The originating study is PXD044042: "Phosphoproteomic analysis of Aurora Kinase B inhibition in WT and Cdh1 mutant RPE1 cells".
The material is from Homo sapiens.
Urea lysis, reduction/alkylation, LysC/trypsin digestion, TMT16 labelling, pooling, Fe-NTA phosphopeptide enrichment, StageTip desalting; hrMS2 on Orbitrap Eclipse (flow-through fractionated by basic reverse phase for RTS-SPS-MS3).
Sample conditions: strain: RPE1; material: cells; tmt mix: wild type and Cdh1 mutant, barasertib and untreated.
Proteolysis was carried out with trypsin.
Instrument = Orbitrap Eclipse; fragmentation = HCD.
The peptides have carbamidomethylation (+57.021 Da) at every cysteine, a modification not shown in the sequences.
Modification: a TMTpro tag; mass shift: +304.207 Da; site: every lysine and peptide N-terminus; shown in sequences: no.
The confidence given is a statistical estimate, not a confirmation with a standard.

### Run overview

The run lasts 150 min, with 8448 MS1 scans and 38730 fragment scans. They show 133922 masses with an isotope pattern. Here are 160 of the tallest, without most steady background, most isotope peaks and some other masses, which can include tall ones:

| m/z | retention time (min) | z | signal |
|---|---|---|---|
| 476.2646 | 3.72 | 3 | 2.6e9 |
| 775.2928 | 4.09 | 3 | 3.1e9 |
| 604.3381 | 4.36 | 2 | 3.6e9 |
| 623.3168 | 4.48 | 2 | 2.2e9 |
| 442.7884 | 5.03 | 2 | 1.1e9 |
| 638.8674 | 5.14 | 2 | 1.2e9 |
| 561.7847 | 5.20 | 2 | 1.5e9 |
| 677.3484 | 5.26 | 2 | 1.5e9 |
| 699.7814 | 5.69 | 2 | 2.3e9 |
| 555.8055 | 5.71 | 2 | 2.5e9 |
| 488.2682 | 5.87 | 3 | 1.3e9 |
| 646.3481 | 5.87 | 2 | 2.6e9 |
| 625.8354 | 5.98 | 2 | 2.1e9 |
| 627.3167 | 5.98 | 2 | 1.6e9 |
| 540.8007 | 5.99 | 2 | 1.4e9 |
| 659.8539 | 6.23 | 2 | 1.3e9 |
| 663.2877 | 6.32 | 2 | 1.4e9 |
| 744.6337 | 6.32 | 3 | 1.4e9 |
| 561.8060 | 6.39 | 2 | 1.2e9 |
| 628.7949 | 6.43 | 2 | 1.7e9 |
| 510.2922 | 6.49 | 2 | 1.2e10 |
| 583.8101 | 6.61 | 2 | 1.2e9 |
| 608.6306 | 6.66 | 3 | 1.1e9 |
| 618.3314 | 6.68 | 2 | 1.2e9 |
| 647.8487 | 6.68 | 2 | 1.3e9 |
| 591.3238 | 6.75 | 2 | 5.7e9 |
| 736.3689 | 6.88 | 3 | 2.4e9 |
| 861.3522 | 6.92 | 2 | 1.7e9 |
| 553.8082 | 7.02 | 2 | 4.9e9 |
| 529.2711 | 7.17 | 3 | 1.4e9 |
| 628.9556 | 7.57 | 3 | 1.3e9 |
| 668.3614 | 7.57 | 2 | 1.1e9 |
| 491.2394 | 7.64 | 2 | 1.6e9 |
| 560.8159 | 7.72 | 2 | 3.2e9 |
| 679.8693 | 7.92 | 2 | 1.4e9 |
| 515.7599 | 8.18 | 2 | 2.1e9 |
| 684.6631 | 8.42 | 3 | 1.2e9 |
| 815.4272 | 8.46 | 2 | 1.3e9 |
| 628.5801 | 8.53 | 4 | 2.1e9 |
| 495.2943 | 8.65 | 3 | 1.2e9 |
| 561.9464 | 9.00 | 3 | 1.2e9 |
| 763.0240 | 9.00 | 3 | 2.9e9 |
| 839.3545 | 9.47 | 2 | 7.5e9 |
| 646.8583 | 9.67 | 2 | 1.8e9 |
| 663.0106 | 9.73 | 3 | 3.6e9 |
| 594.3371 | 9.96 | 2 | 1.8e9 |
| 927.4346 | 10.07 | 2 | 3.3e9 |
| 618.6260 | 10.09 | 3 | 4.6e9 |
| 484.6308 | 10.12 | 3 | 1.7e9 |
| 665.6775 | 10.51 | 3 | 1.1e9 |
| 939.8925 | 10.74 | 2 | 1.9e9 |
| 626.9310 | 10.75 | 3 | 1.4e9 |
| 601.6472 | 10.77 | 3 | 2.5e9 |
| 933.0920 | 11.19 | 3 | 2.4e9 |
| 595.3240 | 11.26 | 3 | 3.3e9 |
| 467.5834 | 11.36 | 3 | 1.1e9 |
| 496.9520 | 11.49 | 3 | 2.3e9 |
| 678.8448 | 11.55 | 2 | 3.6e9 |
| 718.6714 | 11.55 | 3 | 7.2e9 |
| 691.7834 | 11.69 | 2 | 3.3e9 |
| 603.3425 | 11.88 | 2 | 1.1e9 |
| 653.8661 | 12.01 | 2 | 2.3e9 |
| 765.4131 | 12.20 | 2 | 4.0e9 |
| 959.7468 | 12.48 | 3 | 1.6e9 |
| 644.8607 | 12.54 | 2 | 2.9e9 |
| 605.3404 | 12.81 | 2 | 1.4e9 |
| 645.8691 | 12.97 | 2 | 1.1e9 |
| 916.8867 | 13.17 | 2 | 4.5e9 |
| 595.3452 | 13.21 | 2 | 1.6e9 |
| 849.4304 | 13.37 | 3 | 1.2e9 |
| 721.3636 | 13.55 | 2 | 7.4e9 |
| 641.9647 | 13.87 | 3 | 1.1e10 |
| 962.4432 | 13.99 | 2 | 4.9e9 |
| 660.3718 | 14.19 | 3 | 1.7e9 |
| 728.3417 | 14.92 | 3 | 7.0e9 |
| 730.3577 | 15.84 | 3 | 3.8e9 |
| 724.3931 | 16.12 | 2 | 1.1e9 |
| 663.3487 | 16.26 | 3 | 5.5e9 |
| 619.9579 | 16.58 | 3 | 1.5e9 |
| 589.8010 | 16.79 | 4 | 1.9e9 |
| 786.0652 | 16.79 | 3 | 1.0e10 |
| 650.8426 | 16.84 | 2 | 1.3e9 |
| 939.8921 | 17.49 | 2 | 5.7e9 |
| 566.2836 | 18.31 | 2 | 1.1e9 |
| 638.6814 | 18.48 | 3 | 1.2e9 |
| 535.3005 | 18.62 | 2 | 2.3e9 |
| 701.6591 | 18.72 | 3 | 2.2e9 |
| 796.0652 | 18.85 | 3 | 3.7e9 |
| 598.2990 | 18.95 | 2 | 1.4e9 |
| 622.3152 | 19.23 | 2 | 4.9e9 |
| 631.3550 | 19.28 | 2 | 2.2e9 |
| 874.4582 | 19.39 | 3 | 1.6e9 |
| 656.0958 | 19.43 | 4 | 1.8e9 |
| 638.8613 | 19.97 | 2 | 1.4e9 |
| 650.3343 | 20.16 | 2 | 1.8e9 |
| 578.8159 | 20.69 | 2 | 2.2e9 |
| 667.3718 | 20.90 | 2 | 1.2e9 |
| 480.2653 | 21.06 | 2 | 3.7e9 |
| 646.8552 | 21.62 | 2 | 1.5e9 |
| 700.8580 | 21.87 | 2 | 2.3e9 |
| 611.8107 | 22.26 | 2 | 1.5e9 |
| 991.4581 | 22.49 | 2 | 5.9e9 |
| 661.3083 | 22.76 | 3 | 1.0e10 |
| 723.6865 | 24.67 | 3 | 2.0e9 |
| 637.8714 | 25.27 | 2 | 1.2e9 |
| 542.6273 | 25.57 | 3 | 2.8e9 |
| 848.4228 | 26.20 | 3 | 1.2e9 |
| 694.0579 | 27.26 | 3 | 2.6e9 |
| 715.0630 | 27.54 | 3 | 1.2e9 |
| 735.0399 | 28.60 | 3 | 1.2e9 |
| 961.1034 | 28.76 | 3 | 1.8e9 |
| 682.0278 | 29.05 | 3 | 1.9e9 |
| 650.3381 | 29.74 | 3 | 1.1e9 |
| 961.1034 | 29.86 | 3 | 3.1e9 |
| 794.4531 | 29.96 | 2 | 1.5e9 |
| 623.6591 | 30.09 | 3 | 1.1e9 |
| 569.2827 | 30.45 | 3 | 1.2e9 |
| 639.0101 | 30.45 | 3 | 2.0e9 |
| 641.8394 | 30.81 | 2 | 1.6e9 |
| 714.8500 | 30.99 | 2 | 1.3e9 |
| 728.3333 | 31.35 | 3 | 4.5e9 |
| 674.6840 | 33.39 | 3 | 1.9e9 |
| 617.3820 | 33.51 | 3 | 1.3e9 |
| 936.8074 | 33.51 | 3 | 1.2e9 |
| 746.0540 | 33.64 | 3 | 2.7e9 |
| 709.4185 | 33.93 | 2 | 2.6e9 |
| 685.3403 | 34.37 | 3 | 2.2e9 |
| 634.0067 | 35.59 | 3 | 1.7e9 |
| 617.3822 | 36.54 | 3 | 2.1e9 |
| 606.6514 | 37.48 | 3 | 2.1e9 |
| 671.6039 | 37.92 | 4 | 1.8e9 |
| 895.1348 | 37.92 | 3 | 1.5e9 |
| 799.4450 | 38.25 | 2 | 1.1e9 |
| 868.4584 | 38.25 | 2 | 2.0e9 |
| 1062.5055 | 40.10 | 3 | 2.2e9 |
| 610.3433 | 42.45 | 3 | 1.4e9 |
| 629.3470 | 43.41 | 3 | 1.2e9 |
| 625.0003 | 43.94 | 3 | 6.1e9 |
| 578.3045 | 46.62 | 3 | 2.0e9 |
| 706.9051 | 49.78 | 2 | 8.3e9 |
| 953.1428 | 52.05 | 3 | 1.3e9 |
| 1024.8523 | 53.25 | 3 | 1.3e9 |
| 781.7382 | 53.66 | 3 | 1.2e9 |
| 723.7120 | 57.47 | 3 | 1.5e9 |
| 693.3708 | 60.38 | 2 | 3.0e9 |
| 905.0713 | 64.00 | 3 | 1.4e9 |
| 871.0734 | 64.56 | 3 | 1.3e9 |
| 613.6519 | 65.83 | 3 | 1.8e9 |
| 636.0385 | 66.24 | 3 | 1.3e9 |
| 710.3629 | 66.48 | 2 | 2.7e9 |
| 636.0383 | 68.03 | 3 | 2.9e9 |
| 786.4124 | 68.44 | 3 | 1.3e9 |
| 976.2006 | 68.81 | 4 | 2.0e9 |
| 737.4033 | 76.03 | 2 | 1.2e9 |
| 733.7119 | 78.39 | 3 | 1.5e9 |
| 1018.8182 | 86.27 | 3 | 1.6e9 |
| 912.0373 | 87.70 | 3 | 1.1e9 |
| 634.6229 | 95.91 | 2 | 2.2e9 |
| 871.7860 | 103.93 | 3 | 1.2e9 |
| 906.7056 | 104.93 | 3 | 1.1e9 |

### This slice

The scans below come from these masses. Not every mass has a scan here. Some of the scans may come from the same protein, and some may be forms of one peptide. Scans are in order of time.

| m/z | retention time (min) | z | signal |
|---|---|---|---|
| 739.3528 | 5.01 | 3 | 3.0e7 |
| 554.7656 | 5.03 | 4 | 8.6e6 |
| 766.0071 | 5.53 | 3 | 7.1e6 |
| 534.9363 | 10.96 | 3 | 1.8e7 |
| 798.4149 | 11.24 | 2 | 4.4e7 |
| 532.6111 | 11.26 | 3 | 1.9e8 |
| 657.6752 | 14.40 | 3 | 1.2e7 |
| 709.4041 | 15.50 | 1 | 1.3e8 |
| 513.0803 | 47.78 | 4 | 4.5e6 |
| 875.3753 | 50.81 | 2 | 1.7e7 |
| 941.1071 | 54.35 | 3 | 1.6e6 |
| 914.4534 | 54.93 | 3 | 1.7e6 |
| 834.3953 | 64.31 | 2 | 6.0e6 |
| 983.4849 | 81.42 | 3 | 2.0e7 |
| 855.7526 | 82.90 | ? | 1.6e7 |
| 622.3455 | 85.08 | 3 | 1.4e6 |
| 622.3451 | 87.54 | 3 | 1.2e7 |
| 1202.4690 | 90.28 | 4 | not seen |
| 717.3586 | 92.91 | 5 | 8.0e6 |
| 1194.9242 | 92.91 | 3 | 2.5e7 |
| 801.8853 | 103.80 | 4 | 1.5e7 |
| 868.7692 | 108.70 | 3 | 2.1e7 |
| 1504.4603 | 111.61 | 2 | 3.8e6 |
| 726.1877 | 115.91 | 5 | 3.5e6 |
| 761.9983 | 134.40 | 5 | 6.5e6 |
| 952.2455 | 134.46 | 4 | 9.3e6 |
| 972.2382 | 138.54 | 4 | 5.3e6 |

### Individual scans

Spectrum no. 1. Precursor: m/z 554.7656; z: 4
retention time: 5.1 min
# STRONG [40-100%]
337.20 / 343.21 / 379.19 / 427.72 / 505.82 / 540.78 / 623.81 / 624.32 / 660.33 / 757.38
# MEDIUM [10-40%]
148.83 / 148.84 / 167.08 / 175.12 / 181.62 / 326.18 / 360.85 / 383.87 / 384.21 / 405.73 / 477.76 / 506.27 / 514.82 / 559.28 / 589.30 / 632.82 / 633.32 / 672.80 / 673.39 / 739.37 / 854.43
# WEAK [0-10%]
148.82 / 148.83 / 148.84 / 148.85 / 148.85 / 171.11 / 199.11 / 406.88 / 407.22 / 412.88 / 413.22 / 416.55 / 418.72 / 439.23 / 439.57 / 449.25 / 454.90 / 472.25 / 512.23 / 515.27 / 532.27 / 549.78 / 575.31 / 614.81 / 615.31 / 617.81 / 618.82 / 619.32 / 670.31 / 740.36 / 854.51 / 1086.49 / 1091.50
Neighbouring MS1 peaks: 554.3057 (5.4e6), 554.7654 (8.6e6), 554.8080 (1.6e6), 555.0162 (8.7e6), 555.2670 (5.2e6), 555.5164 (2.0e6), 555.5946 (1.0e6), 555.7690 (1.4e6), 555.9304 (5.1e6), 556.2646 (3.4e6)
Fragment matches: 171.11 (internal PT-CO), 175.12 (y1), 199.11 (internal PT), 326.18 (y3-NH3), 337.20 (b3++), 343.21 (y3), 379.19 (y7++), 405.73 (b4++), 418.72 (y8-H2O++), 427.72 (y8++), 449.25 (b5++), 472.25 (y4), 477.76 (b6++), 506.27 (b7++), 512.23 (internal PPTSE), 540.78 (b8-H3PO4++), 559.28 (y5), 589.30 (b9-H3PO4++), 632.82 (b10-H3PO4++), 633.32 (b10-H3PO4++ M+1), 660.33 (y6), 672.80 (b10-H2O++), 673.39 (b3), 739.37 (y7-H2O), 757.38 (y7), 854.43 (y8)
Best match: RPDHSGGS(ph)PSPPTSEPAR
Probability correct: 0.85
Not ruled out: RPDHSGGSPS(ph)PPTSEPAR - 0.15
Source protein: Smad nuclear-interacting protein 1 (SNIP1, Q8TAD8)

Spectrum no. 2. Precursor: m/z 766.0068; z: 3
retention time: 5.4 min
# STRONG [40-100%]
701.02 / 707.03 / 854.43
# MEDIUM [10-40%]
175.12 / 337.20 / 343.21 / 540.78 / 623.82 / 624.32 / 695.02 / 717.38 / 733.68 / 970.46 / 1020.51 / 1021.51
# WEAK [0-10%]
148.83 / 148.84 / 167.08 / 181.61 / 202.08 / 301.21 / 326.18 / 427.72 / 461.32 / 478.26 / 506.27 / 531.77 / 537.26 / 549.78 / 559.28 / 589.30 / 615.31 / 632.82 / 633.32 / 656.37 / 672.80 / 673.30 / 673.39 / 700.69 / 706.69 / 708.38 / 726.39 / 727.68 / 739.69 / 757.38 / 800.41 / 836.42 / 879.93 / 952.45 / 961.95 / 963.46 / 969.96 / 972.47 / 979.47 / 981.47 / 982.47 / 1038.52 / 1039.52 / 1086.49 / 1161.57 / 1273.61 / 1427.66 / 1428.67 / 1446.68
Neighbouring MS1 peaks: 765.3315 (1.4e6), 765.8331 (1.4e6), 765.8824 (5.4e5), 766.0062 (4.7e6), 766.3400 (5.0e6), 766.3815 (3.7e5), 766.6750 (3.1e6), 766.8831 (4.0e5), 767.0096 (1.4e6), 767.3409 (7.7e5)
Against scan 1, the neutral mass is about 79.97 Da heavier. Shared peaks include scan 1's b3++, b7++, y1, y3, y5, y7, y8 and y8++.
Fragment matches: 175.12 (y1), 202.08 (internal SGG), 326.18 (y3-NH3), 337.20 (b3++), 343.21 (y3), 427.72 (y8++), 461.32 (b1), 506.27 (b7++), 540.78 (b8-H3PO4++), 559.28 (y5), 589.30 (b9-H3PO4++), 656.37 (b3-NH3), 672.80 (b10-H3PO4++), 673.30 (b10-H3PO4++ M+1), 673.39 (b3), 757.38 (y7), 836.42 (y8-H2O), 854.43 (y8), 1020.51 (y10-H3PO4), 1021.51 (y10-H3PO4 M+1)
Best match: RPDHSGGS(ph)PS(ph)PPTSEPAR
Probability correct: 0.99
Source protein: Smad nuclear-interacting protein 1 (SNIP1, Q8TAD8)

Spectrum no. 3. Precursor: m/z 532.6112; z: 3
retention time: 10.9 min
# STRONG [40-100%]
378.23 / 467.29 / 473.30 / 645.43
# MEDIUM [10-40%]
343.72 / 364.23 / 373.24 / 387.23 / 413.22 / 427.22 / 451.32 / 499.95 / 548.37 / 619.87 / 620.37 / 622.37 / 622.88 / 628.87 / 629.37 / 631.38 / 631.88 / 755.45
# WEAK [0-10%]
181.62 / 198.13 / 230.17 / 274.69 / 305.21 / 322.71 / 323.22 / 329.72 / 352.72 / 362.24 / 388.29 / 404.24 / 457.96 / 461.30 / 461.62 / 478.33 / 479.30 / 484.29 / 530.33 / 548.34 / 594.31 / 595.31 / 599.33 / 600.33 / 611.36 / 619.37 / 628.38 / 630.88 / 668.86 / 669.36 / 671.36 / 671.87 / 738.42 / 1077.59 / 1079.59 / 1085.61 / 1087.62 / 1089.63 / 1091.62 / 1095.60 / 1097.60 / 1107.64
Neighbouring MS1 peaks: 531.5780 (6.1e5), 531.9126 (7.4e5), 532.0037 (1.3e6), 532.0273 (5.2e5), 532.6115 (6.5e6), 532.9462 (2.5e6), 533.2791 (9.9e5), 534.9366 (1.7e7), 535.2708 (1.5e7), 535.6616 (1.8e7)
Fragment matches: 274.69 (y2++), 305.21 (intact tag), 323.22 (y3++), 343.72 (b4-H3PO4++), 362.24 (b1), 427.22 (b5-H3PO4++), 451.32 (y1), 461.30 (b2), 499.95 (parent-H3PO4+++), 530.33 (b3-H3PO4), 548.37 (y2), 645.43 (y3)
Best match: GVS(ph)RS(ph)PPK
Probability correct: 0.90
Source protein: Smad nuclear-interacting protein 1 (SNIP1, Q8TAD8)

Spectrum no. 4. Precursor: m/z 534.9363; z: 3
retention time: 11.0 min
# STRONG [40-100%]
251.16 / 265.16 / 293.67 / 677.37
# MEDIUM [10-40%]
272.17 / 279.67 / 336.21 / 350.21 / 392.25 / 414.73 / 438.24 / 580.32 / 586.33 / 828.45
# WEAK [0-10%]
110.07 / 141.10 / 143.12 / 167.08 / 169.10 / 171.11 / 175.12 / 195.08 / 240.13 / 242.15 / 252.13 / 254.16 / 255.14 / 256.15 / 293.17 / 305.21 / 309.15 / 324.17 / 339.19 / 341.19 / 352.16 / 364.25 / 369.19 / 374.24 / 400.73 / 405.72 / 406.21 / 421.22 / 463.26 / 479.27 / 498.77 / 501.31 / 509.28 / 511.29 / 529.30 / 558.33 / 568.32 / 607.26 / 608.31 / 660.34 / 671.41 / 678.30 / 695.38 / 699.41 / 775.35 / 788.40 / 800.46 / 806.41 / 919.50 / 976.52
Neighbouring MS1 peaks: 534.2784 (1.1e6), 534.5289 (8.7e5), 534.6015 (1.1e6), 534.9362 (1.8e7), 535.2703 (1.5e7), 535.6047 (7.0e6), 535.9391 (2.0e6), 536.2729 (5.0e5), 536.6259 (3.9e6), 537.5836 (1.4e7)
Fragment matches: 110.07 (H immonium), 141.10 (internal PA-CO), 143.12 (internal GL-CO), 169.10 (internal PA), 171.11 (internal GL), 175.12 (y1), 240.13 (internal PAA), 254.16 (y2-H2O), 255.14 (y2-NH3), 256.15 (b2-H2O++), 265.16 (b2++), 272.17 (y2), 293.67 (b3++), 305.21 (intact tag), 339.19 (y7-H3PO4++), 341.19 (y3-H3PO4), 350.21 (b4++), 364.25 (a1), 392.25 (b1), 405.72 (b5-H2O++), 414.73 (b5++), 438.24 (y4-H3PO4), 463.26 (b6++), 498.77 (b7++), 501.31 (a2), 509.28 (y5-H3PO4), 511.29 (b2-H2O), 529.30 (b2), 558.33 (a3), 568.32 (b3-H2O), 580.32 (y6-H3PO4), 586.33 (b3), 607.26 (y5), 671.41 (a4), 677.37 (y7-H3PO4), 678.30 (y6), 699.41 (b4), 775.35 (y7), 800.46 (a5), 806.41 (y8-H3PO4), 828.45 (b5), 919.50 (y9-H3PO4), 976.52 (y10-H3PO4)
Best match: SHGLEPAAPS(ph)PR
Probability correct: 0.99
Source protein: Proline-rich protein 12 (PRR12, Q9ULL5)

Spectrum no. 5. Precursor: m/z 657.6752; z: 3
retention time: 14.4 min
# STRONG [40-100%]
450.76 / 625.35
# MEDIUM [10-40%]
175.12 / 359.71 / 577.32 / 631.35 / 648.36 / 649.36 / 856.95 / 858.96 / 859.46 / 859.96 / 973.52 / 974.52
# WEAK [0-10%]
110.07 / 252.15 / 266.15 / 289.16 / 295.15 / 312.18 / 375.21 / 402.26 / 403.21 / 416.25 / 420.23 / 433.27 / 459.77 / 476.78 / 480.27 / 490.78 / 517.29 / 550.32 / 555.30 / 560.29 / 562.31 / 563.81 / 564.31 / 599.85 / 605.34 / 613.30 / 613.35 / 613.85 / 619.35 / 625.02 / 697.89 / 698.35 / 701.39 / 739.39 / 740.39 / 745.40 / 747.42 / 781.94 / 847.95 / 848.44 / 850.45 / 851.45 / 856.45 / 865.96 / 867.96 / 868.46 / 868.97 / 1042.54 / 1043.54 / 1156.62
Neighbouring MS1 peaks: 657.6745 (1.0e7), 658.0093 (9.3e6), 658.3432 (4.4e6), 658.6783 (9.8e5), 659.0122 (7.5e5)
Fragment matches: 110.07 (H immonium), 175.12 (y1), 266.15 (internal APP), 289.16 (y5++), 295.15 (y2-NH3), 312.18 (y2), 359.71 (b3++), 403.21 (internal PPAH), 416.25 (b4++), 433.27 (b1), 450.76 (b5-H3PO4++), 480.27 (y4), 560.29 (y5-NH3), 562.31 (b2), 563.81 (b7-H3PO4++), 564.31 (b7-H3PO4++ M+1), 577.32 (y5), 613.35 (b8-H3PO4++), 613.85 (b8-H3PO4++ M+1), 625.02 (parent-H3PO4+++), 648.36 (y6), 701.39 (b3-NH3), 747.42 (y7), 973.52 (y9), 1042.54 (y10-H3PO4)
Best match: QERLS(ph)PEVAPPAHR
Probability correct: 0.99
Source protein: Smad nuclear-interacting protein 1 (SNIP1, Q8TAD8)

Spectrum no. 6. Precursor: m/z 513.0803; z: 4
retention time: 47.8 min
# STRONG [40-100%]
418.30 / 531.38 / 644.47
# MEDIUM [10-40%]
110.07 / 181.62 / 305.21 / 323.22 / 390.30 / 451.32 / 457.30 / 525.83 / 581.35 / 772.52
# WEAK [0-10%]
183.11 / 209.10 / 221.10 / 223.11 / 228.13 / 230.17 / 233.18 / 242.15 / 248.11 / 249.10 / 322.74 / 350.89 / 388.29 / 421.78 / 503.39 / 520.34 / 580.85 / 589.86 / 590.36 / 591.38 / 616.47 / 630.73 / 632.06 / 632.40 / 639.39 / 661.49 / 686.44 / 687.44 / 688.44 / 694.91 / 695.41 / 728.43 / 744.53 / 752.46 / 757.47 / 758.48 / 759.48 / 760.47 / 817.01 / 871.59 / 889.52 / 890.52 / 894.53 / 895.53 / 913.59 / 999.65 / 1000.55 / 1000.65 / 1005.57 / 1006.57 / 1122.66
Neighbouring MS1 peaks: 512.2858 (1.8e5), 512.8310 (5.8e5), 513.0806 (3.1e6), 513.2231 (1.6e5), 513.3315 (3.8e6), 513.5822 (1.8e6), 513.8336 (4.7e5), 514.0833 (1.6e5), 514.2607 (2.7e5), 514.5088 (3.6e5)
Fragment matches: no assignments
Best match: unknown

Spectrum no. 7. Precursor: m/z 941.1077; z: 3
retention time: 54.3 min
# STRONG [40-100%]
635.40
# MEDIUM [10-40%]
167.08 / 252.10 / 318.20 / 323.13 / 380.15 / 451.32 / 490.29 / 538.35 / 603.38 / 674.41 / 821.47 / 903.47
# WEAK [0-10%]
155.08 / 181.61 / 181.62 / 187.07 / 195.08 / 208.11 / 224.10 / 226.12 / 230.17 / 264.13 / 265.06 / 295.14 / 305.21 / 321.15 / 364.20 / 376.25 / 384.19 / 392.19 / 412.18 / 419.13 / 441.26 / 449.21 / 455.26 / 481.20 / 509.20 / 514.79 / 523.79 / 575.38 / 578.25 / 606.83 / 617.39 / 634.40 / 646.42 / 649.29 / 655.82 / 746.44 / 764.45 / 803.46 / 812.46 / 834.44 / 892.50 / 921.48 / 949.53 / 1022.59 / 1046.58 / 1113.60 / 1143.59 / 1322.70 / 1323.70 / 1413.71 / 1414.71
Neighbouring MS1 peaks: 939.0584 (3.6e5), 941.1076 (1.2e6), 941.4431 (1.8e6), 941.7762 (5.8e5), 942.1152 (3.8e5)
Fragment matches: 155.08 (internal PG), 187.07 (internal GE), 226.12 (internal PGA), 265.06 (internal S(ph)P), 305.21 (intact tag), 318.20 (y3++), 376.25 (b1), 412.18 (internal PGAGE), 419.13 (internal PS(ph)PG), 451.32 (y1), 490.29 (b2), 514.79 (y8-H2O++), 523.79 (y8++), 538.35 (y2), 575.38 (a3), 603.38 (b3), 606.83 (y10-H3PO4++), 617.39 (y3-H2O), 635.40 (y3), 646.42 (a4), 655.82 (y10++), 674.41 (b4), 746.44 (y4-H2O), 764.45 (y4), 803.46 (y5-H2O), 821.47 (y5), 834.44 (b5), 892.50 (y6), 903.47 (b6-H3PO4), 949.53 (y7), 1046.58 (y8), 1113.60 (b8-H3PO4), 1413.71 (b12-H3PO4), 1414.71 (b12-H3PO4 M+1)
Best match: ANLACS(ph)PLGGGEPS(ph)PGAGEPSK
Probability correct: 0.99
Source protein: Proline-rich protein 12 (PRR12, Q9ULL5)

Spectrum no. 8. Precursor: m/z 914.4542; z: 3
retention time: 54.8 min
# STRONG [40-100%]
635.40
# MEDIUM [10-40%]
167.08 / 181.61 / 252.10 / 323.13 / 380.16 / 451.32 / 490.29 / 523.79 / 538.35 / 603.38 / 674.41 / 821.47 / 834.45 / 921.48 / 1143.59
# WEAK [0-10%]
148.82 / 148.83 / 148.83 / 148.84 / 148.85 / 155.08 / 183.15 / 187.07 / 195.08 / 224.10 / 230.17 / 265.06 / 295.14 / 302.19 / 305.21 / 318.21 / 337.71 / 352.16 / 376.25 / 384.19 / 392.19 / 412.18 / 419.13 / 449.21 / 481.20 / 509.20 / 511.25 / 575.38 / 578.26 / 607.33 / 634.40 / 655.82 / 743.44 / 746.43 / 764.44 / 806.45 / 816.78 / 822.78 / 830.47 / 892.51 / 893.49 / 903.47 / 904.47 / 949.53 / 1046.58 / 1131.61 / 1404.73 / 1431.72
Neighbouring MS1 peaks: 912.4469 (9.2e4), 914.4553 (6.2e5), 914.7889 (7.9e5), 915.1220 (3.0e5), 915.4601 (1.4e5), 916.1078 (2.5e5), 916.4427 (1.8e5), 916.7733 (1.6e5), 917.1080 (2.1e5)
Compared with scan 7, this peptide measures about 79.96 Da lighter. Shared peaks include scan 7's y3++, y4, y5, y6, y7, y8, y8++ and y10++.
Fragment matches: 155.08 (internal PG), 187.07 (internal GE), 265.06 (internal PS(ph)), 305.21 (intact tag), 318.21 (y3++), 376.25 (b1), 412.18 (internal PGAGE), 419.13 (internal PS(ph)PG), 451.32 (y1), 490.29 (b2), 511.25 (internal PLGGGE), 523.79 (y8++), 538.35 (y2), 575.38 (a3), 603.38 (b3), 635.40 (y3), 655.82 (y10++), 674.41 (b4), 746.43 (y4-H2O), 764.44 (y4), 806.45 (a5), 821.47 (y5), 834.45 (b5), 892.51 (y6), 893.49 (a6), 903.47 (b6-H2O), 904.47 (b6-H2O M+1), 921.48 (b6), 949.53 (y7), 1046.58 (y8), 1131.61 (b8), 1431.72 (b12)
Best match: ANLACSPLGGGEPS(ph)PGAGEPSK
Probability correct: 0.99
Source protein: Proline-rich protein 12 (PRR12, Q9ULL5)

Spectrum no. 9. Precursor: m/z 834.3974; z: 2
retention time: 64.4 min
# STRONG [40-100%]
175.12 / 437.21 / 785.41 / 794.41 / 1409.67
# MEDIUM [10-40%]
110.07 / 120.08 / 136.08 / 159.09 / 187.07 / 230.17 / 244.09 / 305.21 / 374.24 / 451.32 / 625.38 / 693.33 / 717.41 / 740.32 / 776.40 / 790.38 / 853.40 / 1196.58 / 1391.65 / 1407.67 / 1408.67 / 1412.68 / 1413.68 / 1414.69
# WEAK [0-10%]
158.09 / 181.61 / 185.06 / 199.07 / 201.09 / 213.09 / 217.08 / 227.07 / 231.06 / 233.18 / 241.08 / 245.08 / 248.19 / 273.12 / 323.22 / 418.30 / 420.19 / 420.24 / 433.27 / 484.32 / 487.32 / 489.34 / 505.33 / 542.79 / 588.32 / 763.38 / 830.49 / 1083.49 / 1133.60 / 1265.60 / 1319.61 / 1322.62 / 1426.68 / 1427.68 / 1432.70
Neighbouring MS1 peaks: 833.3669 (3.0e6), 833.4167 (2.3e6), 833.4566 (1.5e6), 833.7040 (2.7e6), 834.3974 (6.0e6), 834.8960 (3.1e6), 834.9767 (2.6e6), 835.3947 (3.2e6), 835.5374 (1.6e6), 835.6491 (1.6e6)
Fragment matches: 120.08 (F immonium), 158.09 (y1-NH3), 175.12 (y1), 273.12 (y2-NH3), 305.21 (intact tag), 420.19 (y3-NH3), 437.21 (y3), 487.32 (b2-H3PO4), 717.41 (b4-H3PO4), 740.32 (y6), 785.41 (parent-H3PO4++), 830.49 (b5-H3PO4), 853.40 (y7), 1083.49 (y9), 1133.60 (b8-H3PO4), 1196.58 (y10)
Best match: S(ph)LTEISTDFDR
Probability correct: 0.99
Source protein: Ubiquitin carboxyl-terminal hydrolase CYLD (CYLD, Q9NQC7)

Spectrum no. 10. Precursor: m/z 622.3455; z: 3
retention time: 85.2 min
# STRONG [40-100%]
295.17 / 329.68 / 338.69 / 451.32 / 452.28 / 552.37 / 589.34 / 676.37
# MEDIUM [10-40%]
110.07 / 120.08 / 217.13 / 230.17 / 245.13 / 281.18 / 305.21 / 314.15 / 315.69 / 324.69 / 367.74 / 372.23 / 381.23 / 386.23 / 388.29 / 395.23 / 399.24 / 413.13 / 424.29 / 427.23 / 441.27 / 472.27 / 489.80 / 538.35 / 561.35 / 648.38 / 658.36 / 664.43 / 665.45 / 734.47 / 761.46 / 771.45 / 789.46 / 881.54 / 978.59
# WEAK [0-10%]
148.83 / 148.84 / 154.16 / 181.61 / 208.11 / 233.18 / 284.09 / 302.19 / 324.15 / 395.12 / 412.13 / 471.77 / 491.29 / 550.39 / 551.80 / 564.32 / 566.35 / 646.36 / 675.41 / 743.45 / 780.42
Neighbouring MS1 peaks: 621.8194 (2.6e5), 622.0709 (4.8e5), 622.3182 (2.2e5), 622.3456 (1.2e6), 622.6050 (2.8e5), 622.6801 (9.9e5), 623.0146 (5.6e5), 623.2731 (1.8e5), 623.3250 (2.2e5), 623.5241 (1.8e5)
Fragment matches: 110.07 (H immonium), 120.08 (F immonium), 217.13 (internal PF-CO), 245.13 (internal PF), 295.17 (b2++), 305.21 (intact tag), 329.68 (b3-H2O++), 338.69 (b3++), 367.74 (y4-H3PO4++), 386.23 (b4-H2O++), 395.23 (b4++), 412.13 (internal PFS(ph)), 424.29 (a1), 441.27 (y5-H3PO4++), 451.32 (y1), 452.28 (b1), 489.80 (y6-H3PO4++), 551.80 (b7-H3PO4++), 552.37 (y2), 561.35 (a2), 589.34 (b2), 648.38 (a3), 658.36 (b3-H2O), 665.45 (y3), 676.37 (b3), 734.47 (y4-H3PO4), 761.46 (a4), 771.45 (b4-H2O), 789.46 (b4), 881.54 (y5-H3PO4), 978.59 (y6-H3PO4)
Best match: FHSLPFS(ph)LTK
Probability correct: 0.99
Source protein: Ubiquitin carboxyl-terminal hydrolase CYLD (CYLD, Q9NQC7)

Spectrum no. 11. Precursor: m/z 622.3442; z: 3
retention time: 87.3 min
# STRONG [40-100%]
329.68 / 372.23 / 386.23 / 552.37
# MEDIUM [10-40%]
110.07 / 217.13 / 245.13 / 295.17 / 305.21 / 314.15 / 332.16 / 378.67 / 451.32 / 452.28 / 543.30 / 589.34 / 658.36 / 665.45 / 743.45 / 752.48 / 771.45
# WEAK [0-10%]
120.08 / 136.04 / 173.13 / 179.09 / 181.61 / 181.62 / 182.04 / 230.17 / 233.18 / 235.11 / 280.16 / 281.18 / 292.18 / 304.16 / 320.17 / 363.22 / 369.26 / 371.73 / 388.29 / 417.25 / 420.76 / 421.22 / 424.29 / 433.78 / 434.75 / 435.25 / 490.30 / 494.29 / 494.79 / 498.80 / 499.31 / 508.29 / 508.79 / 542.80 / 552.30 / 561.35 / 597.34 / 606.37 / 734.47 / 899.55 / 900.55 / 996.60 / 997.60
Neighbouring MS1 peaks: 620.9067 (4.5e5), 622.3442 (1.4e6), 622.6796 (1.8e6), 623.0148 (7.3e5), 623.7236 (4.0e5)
The same precursor as scan 10, but 2 min later. A modification may sit on another residue here, which would move the fragments between the two sites. The peaks in common include scan 10's b1, b2, b2++, y1, y2 and y3.
Fragment matches: 110.07 (H immonium), 120.08 (F immonium), 217.13 (internal PF-CO), 235.11 (internal FS), 245.13 (internal PF), 295.17 (b2++), 305.21 (intact tag), 314.15 (internal PFS-H2O), 329.68 (b3-H3PO4++), 332.16 (internal PFS), 378.67 (b3++), 386.23 (b4-H3PO4++), 424.29 (a1), 434.75 (b5-H3PO4++), 451.32 (y1), 452.28 (b1), 498.80 (y6++), 499.31 (y6++ M+1), 508.29 (b6-H3PO4++), 552.37 (y2), 561.35 (a2), 589.34 (b2), 658.36 (b3-H3PO4), 665.45 (y3), 734.47 (y4-H2O), 752.48 (y4), 771.45 (b4-H3PO4), 899.55 (y5), 900.55 (y5 M+1), 996.60 (y6)
Best match: FHS(ph)LPFSLTK
Probability correct: 0.99
Source protein: Ubiquitin carboxyl-terminal hydrolase CYLD (CYLD, Q9NQC7)

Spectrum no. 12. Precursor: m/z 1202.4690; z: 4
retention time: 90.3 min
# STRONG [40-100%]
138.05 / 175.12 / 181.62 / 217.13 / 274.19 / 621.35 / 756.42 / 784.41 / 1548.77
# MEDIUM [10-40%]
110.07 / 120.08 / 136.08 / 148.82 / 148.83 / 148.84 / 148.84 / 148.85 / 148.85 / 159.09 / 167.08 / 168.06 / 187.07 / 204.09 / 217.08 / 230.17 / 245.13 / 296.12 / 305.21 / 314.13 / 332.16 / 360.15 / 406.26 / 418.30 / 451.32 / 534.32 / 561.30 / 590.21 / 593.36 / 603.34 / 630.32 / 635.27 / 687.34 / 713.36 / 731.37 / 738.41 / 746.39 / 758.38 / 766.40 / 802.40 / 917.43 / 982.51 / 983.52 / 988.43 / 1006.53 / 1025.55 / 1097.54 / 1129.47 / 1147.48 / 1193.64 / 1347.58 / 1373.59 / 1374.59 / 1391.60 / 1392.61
Fragment matches: no assignments
Best match: unassigned

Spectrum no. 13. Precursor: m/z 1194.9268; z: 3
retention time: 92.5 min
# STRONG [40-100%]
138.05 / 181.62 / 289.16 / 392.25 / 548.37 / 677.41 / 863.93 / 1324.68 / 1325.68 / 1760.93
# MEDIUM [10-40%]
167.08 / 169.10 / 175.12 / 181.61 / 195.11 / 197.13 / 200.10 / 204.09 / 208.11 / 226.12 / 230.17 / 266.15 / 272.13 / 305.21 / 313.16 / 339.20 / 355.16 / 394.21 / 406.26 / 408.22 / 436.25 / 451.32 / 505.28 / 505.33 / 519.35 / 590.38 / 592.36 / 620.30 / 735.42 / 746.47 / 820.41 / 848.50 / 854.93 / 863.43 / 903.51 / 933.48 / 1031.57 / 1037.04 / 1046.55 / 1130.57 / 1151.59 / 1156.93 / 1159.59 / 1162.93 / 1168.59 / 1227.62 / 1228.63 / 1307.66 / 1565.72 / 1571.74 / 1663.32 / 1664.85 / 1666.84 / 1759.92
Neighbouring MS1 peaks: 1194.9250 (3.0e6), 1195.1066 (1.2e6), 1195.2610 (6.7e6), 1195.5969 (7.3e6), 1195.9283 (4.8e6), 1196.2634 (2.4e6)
Fragment matches: 175.12 (y1), 272.13 (y2-NH3), 289.16 (y2), 305.21 (intact tag), 339.20 (internal PLQ), 392.25 (b1), 408.22 (internal PPVN), 436.25 (internal PPLQ), 505.28 (internal PPPVN), 505.33 (b2), 620.30 (y5), 735.42 (b4), 820.41 (y7), 848.50 (b5), 863.43 (b13-H3PO4++), 1130.57 (y10), 1227.62 (y11), 1307.66 (y12-NH3), 1324.68 (y12), 1325.68 (y12 M+1), 1759.92 (y16)
Best match: SLTEISTDFDRSS(ph)PPLQPPPVNSLTTENR
Probability correct: 0.50
Not ruled out: SLTEIS(ph)TDFDRSSPPLQPPPVNSLTTENR - 0.20; SLTEISTDFDRS(ph)SPPLQPPPVNSLTTENR - 0.10; SLTEIST(ph)DFDRSSPPLQPPPVNSLTTENR - 0.05
Source protein: Ubiquitin carboxyl-terminal hydrolase CYLD (CYLD, Q9NQC7)

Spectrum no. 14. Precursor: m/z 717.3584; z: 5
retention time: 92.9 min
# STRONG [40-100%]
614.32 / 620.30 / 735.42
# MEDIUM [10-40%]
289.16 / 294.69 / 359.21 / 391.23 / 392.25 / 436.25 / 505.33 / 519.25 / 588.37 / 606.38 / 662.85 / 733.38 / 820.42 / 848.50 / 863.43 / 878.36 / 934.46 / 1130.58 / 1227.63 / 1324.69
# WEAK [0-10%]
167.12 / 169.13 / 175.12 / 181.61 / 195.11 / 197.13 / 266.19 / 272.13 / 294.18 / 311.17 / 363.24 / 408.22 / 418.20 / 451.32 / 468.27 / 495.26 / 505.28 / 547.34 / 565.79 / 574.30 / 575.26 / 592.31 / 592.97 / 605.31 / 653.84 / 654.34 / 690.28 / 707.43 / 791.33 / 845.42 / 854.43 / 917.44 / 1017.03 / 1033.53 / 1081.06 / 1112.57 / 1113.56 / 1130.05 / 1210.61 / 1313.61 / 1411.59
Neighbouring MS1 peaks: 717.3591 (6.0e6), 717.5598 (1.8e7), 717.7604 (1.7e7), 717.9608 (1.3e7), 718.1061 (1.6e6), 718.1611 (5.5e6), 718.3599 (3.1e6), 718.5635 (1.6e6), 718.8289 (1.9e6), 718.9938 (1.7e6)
Fragment matches: 167.12 (internal PP-CO), 169.13 (internal PV-CO), 175.12 (y1), 195.11 (internal PP), 197.13 (internal PV), 272.13 (y2-NH3), 289.16 (y2), 294.18 (internal PPV), 311.17 (internal PVN), 391.23 (internal PPPV), 392.25 (b1), 408.22 (internal PPVN), 418.20 (y3), 436.25 (internal PPLQ), 495.26 (internal PPVNS), 505.28 (internal PPPVN), 505.33 (b2), 519.25 (y4), 565.79 (y10++), 588.37 (b3-H2O), 592.31 (internal PPPVNS), 605.31 (y11-H2O++), 606.38 (b3), 614.32 (y11++), 620.30 (y5), 653.84 (y12-H2O++), 654.34 (y12-NH3++), 662.85 (y12++), 707.43 (a4), 733.38 (y6), 735.42 (b4), 820.42 (y7), 848.50 (b5), 863.43 (b13-H3PO4++), 917.44 (y8-NH3), 934.46 (y8), 1017.03 (b16-H3PO4++), 1033.53 (y9), 1081.06 (b17-H3PO4++), 1112.57 (y10-H2O), 1113.56 (y10-NH3), 1130.05 (b17++), 1130.58 (y10), 1210.61 (y11-NH3), 1227.63 (y11), 1324.69 (y12)
Best match: SLTEISTDFDRSS(ph)PPLQPPPVNSLTTENR
Probability correct: 0.55
Not ruled out: SLTEIST(ph)DFDRSSPPLQPPPVNSLTTENR - 0.20; SLTEISTDFDRS(ph)SPPLQPPPVNSLTTENR - 0.10; SLTEIS(ph)TDFDRSSPPLQPPPVNSLTTENR - 0.10
Source protein: Ubiquitin carboxyl-terminal hydrolase CYLD (CYLD, Q9NQC7)

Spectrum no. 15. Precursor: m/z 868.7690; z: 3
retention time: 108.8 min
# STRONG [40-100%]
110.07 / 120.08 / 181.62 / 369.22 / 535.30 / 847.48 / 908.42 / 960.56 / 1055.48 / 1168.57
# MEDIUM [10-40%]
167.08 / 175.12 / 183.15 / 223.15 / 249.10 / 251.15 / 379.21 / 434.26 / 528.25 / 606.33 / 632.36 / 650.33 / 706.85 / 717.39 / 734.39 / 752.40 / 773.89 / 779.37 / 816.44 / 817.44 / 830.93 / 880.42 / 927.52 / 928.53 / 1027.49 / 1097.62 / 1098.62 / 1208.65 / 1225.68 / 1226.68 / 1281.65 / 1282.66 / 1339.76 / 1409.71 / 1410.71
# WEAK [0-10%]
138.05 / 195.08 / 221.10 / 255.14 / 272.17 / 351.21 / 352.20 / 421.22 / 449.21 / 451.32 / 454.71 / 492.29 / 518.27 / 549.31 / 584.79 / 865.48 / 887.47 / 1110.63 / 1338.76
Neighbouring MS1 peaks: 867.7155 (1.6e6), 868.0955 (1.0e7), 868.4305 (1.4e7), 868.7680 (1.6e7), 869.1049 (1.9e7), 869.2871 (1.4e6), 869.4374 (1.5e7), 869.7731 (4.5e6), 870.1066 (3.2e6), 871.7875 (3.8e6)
Fragment matches: 110.07 (H immonium), 120.08 (F immonium), 175.12 (y1), 223.15 (internal HL-CO), 251.15 (internal HL), 255.14 (y2-NH3), 272.17 (y2), 351.21 (y3-H2O), 352.20 (y3-NH3), 369.22 (y3), 379.21 (internal IQH), 492.29 (internal LIQH), 535.30 (b2), 549.31 (y10-H3PO4++), 606.33 (y6-H3PO4), 650.33 (b3), 734.39 (y7-H3PO4), 773.89 (b10++), 779.37 (b4), 847.48 (y8-H3PO4), 880.42 (a5), 908.42 (b5), 960.56 (y9-H3PO4), 1027.49 (a6), 1055.48 (b6), 1097.62 (y10-H3PO4), 1098.62 (y10-H3PO4 M+1), 1168.57 (b7), 1225.68 (y11-H3PO4), 1226.68 (y11-H3PO4 M+1), 1281.65 (b8), 1282.66 (b8 M+1), 1338.76 (y12-H3PO4), 1339.76 (y12-H3PO4 M+1), 1409.71 (b9), 1410.71 (b9 M+1)
Best match: TEDEEFLIQHLLQAPS(ph)PPR
Probability correct: 0.99
Source protein: Proline-rich protein 12 (PRR12, Q9ULL5)

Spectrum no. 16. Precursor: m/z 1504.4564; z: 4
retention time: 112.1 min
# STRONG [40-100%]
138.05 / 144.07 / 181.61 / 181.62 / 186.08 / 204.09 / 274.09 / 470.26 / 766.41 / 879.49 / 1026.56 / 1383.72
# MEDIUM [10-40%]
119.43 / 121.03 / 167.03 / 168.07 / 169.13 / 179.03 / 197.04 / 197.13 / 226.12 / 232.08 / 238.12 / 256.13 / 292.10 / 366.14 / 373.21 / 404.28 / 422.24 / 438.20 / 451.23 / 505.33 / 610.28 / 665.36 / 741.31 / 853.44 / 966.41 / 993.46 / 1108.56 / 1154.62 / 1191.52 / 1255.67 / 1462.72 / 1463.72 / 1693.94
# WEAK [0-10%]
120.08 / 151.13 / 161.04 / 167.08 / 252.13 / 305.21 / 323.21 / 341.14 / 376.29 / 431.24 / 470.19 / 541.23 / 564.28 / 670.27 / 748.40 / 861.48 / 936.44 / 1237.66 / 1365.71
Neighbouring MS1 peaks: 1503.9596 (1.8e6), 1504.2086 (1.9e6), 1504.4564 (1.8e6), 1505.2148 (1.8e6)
Fragment matches: no assignments
Best match: unidentified

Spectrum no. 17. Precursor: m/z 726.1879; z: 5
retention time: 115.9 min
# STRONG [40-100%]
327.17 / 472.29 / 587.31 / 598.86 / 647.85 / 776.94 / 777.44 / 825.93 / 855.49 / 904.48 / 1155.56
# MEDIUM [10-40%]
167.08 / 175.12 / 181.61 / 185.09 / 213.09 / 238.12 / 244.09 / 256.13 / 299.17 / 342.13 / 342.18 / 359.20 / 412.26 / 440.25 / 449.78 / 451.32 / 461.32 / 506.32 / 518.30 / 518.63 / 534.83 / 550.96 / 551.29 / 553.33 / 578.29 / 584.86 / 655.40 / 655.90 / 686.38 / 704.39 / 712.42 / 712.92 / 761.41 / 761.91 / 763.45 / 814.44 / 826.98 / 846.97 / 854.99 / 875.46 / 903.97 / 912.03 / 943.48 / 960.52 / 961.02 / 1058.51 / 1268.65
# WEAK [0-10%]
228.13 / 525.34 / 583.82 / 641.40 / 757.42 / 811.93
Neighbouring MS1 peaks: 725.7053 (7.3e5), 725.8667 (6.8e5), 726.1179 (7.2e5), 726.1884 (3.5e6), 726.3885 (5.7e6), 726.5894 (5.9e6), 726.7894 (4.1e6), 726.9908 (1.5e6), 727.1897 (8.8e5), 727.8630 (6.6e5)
Fragment matches: 167.08 (internal PS-H2O), 175.12 (y1), 185.09 (internal PS), 213.09 (internal PD), 228.13 (y4-NH3++), 238.12 (internal PSA-H2O), 244.09 (internal NE), 256.13 (internal PSA), 299.17 (internal LGQ), 327.17 (internal PSAA), 342.13 (internal PDE), 342.18 (y3-NH3), 359.20 (y3), 412.26 (internal LGQL), 440.25 (internal PSAAI), 449.78 (b6-H3PO4++), 461.32 (b1), 472.29 (y4), 506.32 (b7-H3PO4++), 534.83 (b8-H3PO4++), 553.33 (internal PSAAIL), 578.29 (y11++), 583.82 (b8++), 587.31 (y5), 598.86 (b9-H3PO4++), 647.85 (b9++), 655.40 (b10-H3PO4++), 655.90 (b10-H3PO4++ M+1), 686.38 (y6), 704.39 (b10++), 712.42 (b11-H3PO4++), 712.92 (b11-H3PO4++ M+1), 757.42 (y7), 761.41 (b11++), 761.91 (b11++ M+1), 776.94 (b12-H3PO4++), 777.44 (b12-H3PO4++ M+1), 814.44 (y8), 825.93 (b12++), 854.99 (b14-H3PO4++), 855.49 (b14-H3PO4++ M+1), 875.46 (b13++), 903.97 (b14++), 904.48 (b14++ M+1), 943.48 (y9), 960.52 (b15++), 961.02 (b15++ M+1), 1058.51 (y10), 1155.56 (y11), 1268.65 (y12)
Best match: RPLSAS(ph)LGQLNEVGLPSAAILPDEGAVDLPSR
Probability correct: 0.60
Not ruled out: RPLS(ph)ASLGQLNEVGLPSAAILPDEGAVDLPSR - 0.35
Source protein: Roquin-1 (RC3H1, Q5TC82)

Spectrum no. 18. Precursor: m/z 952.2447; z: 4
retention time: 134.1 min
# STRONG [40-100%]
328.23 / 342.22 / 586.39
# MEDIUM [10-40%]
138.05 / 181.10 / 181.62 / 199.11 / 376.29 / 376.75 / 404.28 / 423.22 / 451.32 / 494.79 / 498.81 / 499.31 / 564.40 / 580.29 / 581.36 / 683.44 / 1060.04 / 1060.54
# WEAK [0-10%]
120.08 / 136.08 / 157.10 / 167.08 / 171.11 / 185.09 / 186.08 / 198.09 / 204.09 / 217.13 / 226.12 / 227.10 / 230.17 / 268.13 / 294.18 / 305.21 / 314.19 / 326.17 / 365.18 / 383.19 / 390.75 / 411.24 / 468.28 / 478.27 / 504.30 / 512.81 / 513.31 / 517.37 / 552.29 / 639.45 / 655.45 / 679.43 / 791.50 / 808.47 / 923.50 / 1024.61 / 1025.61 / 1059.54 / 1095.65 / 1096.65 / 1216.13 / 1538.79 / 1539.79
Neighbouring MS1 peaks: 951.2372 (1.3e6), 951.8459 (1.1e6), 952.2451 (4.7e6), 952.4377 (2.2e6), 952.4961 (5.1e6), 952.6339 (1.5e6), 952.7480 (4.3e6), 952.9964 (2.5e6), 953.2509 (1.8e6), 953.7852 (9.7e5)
Fragment matches: 120.08 (F immonium), 305.21 (intact tag), 376.29 (a1), 383.19 (internal PSPT), 404.28 (b1), 451.32 (y1), 517.37 (b2), 564.40 (y2), 580.29 (internal PPTFH), 586.39 (b3-H3PO4), 679.43 (y3), 683.44 (b4-H3PO4), 808.47 (y4), 923.50 (y5), 1024.61 (b7-H3PO4), 1025.61 (b7-H3PO4 M+1), 1059.54 (y15++), 1095.65 (b8-H3PO4), 1096.65 (b8-H3PO4 M+1), 1538.79 (y10), 1539.79 (y10 M+1)
Best match: VIS(ph)PPPFAPSPTLPPTFHPEEFLDEDLK
Probability correct: 0.90
Source protein: Roquin-1 (RC3H1, Q5TC82)

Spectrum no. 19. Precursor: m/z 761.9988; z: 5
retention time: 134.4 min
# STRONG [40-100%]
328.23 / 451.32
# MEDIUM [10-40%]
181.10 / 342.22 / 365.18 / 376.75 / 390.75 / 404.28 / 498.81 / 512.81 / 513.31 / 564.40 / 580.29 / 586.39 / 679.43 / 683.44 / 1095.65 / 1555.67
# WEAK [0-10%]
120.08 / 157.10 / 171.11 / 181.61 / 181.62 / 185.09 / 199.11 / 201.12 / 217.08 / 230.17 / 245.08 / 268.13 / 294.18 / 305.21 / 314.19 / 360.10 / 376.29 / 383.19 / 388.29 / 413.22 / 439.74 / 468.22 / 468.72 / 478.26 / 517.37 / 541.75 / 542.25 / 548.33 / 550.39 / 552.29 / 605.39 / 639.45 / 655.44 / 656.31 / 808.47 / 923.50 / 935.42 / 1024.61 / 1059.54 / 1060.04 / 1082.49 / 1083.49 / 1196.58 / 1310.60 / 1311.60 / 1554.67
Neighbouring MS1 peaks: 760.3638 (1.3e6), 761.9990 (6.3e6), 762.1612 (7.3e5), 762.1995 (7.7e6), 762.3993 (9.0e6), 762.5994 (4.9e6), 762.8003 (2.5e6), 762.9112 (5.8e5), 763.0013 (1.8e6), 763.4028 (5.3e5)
The same neutral mass as scan 18, in a different charge state and at about the same time. Shared peaks include that scan's b1, b2, y1, y2, y3, y4, y5 and y15++.
Fragment matches: 120.08 (F immonium), 305.21 (intact tag), 360.10 (internal DED), 376.29 (a1), 383.19 (internal PSPT), 404.28 (b1), 413.22 (internal PPFA), 451.32 (y1), 517.37 (b2), 564.40 (y2), 580.29 (internal PPTFH), 586.39 (b3-H3PO4), 679.43 (y3), 683.44 (b4-H3PO4), 808.47 (y4), 923.50 (y5), 1024.61 (b7-H3PO4), 1059.54 (y15++), 1060.04 (y15++ M+1), 1095.65 (b8-H3PO4)
Best match: VIS(ph)PPPFAPSPTLPPTFHPEEFLDEDLK
Probability correct: 0.90
Source protein: Roquin-1 (RC3H1, Q5TC82)

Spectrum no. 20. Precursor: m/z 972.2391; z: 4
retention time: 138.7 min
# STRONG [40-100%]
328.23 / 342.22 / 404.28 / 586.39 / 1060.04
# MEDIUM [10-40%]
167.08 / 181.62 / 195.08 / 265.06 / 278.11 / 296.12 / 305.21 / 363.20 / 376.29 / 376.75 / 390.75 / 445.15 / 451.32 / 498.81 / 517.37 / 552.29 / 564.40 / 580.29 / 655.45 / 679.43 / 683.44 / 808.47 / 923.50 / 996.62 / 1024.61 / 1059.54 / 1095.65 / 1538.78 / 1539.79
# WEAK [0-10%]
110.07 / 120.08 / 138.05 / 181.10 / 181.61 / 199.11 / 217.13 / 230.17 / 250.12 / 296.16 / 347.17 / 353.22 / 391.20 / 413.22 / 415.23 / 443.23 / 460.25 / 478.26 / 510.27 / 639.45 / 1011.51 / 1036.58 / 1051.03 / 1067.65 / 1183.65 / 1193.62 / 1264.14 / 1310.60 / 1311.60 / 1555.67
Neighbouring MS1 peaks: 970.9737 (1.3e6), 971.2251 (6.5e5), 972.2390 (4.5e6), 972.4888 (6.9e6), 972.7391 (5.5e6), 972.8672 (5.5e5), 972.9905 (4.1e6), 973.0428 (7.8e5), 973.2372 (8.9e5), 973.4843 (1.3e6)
Against scan 19, the neutral mass is about 79.97 Da heavier. Recurring here: scan 19's b1, b2, y1, y2, y3, y4, y5 and y15++.
Fragment matches: 110.07 (H immonium), 120.08 (F immonium), 296.16 (internal PPT), 305.21 (intact tag), 376.29 (a1), 404.28 (b1), 413.22 (internal PPFA), 443.23 (internal PPTF), 451.32 (y1), 510.27 (internal PPPFA), 517.37 (b2), 564.40 (y2), 580.29 (internal PPTFH), 586.39 (b3-H3PO4), 679.43 (y3), 683.44 (b4-H3PO4), 808.47 (y4), 923.50 (y5), 1024.61 (b7-H3PO4), 1036.58 (y6), 1051.03 (y15-NH3++), 1059.54 (y15++), 1095.65 (b8-H3PO4), 1183.65 (y7), 1193.62 (b8), 1538.78 (y10), 1539.79 (y10 M+1)
Best match: VIS(ph)PPPFAPS(ph)PTLPPTFHPEEFLDEDLK
Probability correct: 0.90
Not ruled out: VIS(ph)PPPFAPSPT(ph)LPPTFHPEEFLDEDLK - 0.10
Source protein: Roquin-1 (RC3H1, Q5TC82)

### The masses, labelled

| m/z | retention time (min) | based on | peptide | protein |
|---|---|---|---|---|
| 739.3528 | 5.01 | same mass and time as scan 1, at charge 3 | RPDHSGGS(ph)PSPPTSEPAR (site uncertain) | SNIP1 |
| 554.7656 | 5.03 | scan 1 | RPDHSGGS(ph)PSPPTSEPAR (site uncertain) | SNIP1 |
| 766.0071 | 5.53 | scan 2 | RPDHSGGS(ph)PS(ph)PPTSEPAR | SNIP1 |
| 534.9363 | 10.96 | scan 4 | SHGLEPAAPS(ph)PR | PRR12 |
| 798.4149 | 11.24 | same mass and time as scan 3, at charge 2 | GVS(ph)RS(ph)PPK | SNIP1 |
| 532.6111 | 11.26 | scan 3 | GVS(ph)RS(ph)PPK | SNIP1 |
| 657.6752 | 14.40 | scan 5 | QERLS(ph)PEVAPPAHR | SNIP1 |
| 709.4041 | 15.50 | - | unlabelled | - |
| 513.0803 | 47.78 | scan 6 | unlabelled | - |
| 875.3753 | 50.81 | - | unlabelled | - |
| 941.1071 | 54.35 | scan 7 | ANLACS(ph)PLGGGEPS(ph)PGAGEPSK | PRR12 |
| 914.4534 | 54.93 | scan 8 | ANLACSPLGGGEPS(ph)PGAGEPSK | PRR12 |
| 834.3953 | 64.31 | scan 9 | S(ph)LTEISTDFDR | CYLD |
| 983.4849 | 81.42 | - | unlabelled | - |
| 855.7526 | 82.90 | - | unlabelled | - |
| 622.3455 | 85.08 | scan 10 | FHSLPFS(ph)LTK | CYLD |
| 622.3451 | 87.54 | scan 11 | FHS(ph)LPFSLTK | CYLD |
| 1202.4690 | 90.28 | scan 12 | unlabelled | - |
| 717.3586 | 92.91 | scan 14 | SLTEISTDFDRSS(ph)PPLQPPPVNSLTTENR (site uncertain) | CYLD |
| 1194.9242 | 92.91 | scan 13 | SLTEISTDFDRSS(ph)PPLQPPPVNSLTTENR (site uncertain) | CYLD |
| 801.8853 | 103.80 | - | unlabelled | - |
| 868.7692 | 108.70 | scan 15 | TEDEEFLIQHLLQAPS(ph)PPR | PRR12 |
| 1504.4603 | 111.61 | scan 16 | unlabelled | - |
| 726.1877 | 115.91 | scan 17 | RPLSAS(ph)LGQLNEVGLPSAAILPDEGAVDLPSR (site uncertain) | RC3H1 |
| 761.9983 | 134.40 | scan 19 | VIS(ph)PPPFAPSPTLPPTFHPEEFLDEDLK | RC3H1 |
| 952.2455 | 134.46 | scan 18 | VIS(ph)PPPFAPSPTLPPTFHPEEFLDEDLK | RC3H1 |
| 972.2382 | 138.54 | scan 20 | VIS(ph)PPPFAPS(ph)PTLPPTFHPEEFLDEDLK (site uncertain) | RC3H1 |

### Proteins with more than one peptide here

- Scans 1, 2, 3 and 5: 3 peptides of Smad nuclear-interacting protein 1 (SNIP1, Q8TAD8). These scans cover residues 31-62 and 72-79 of its 396 residues.
- Scans 4, 7, 8 and 15: 3 peptides of Proline-rich protein 12 (PRR12, Q9ULL5). These scans cover residues 327-348, 636-654 and 856-867 of its 2036 residues.
- Scans 9, 10, 11, 13 and 14: 3 peptides of Ubiquitin carboxyl-terminal hydrolase CYLD (CYLD, Q9NQC7). These scans cover residues 387-425 of its 956 residues.
- Scans 17, 18, 19 and 20: 2 peptides of Roquin-1 (RC3H1, Q5TC82). These scans cover residues 457-488 and 770-797 of its 1133 residues.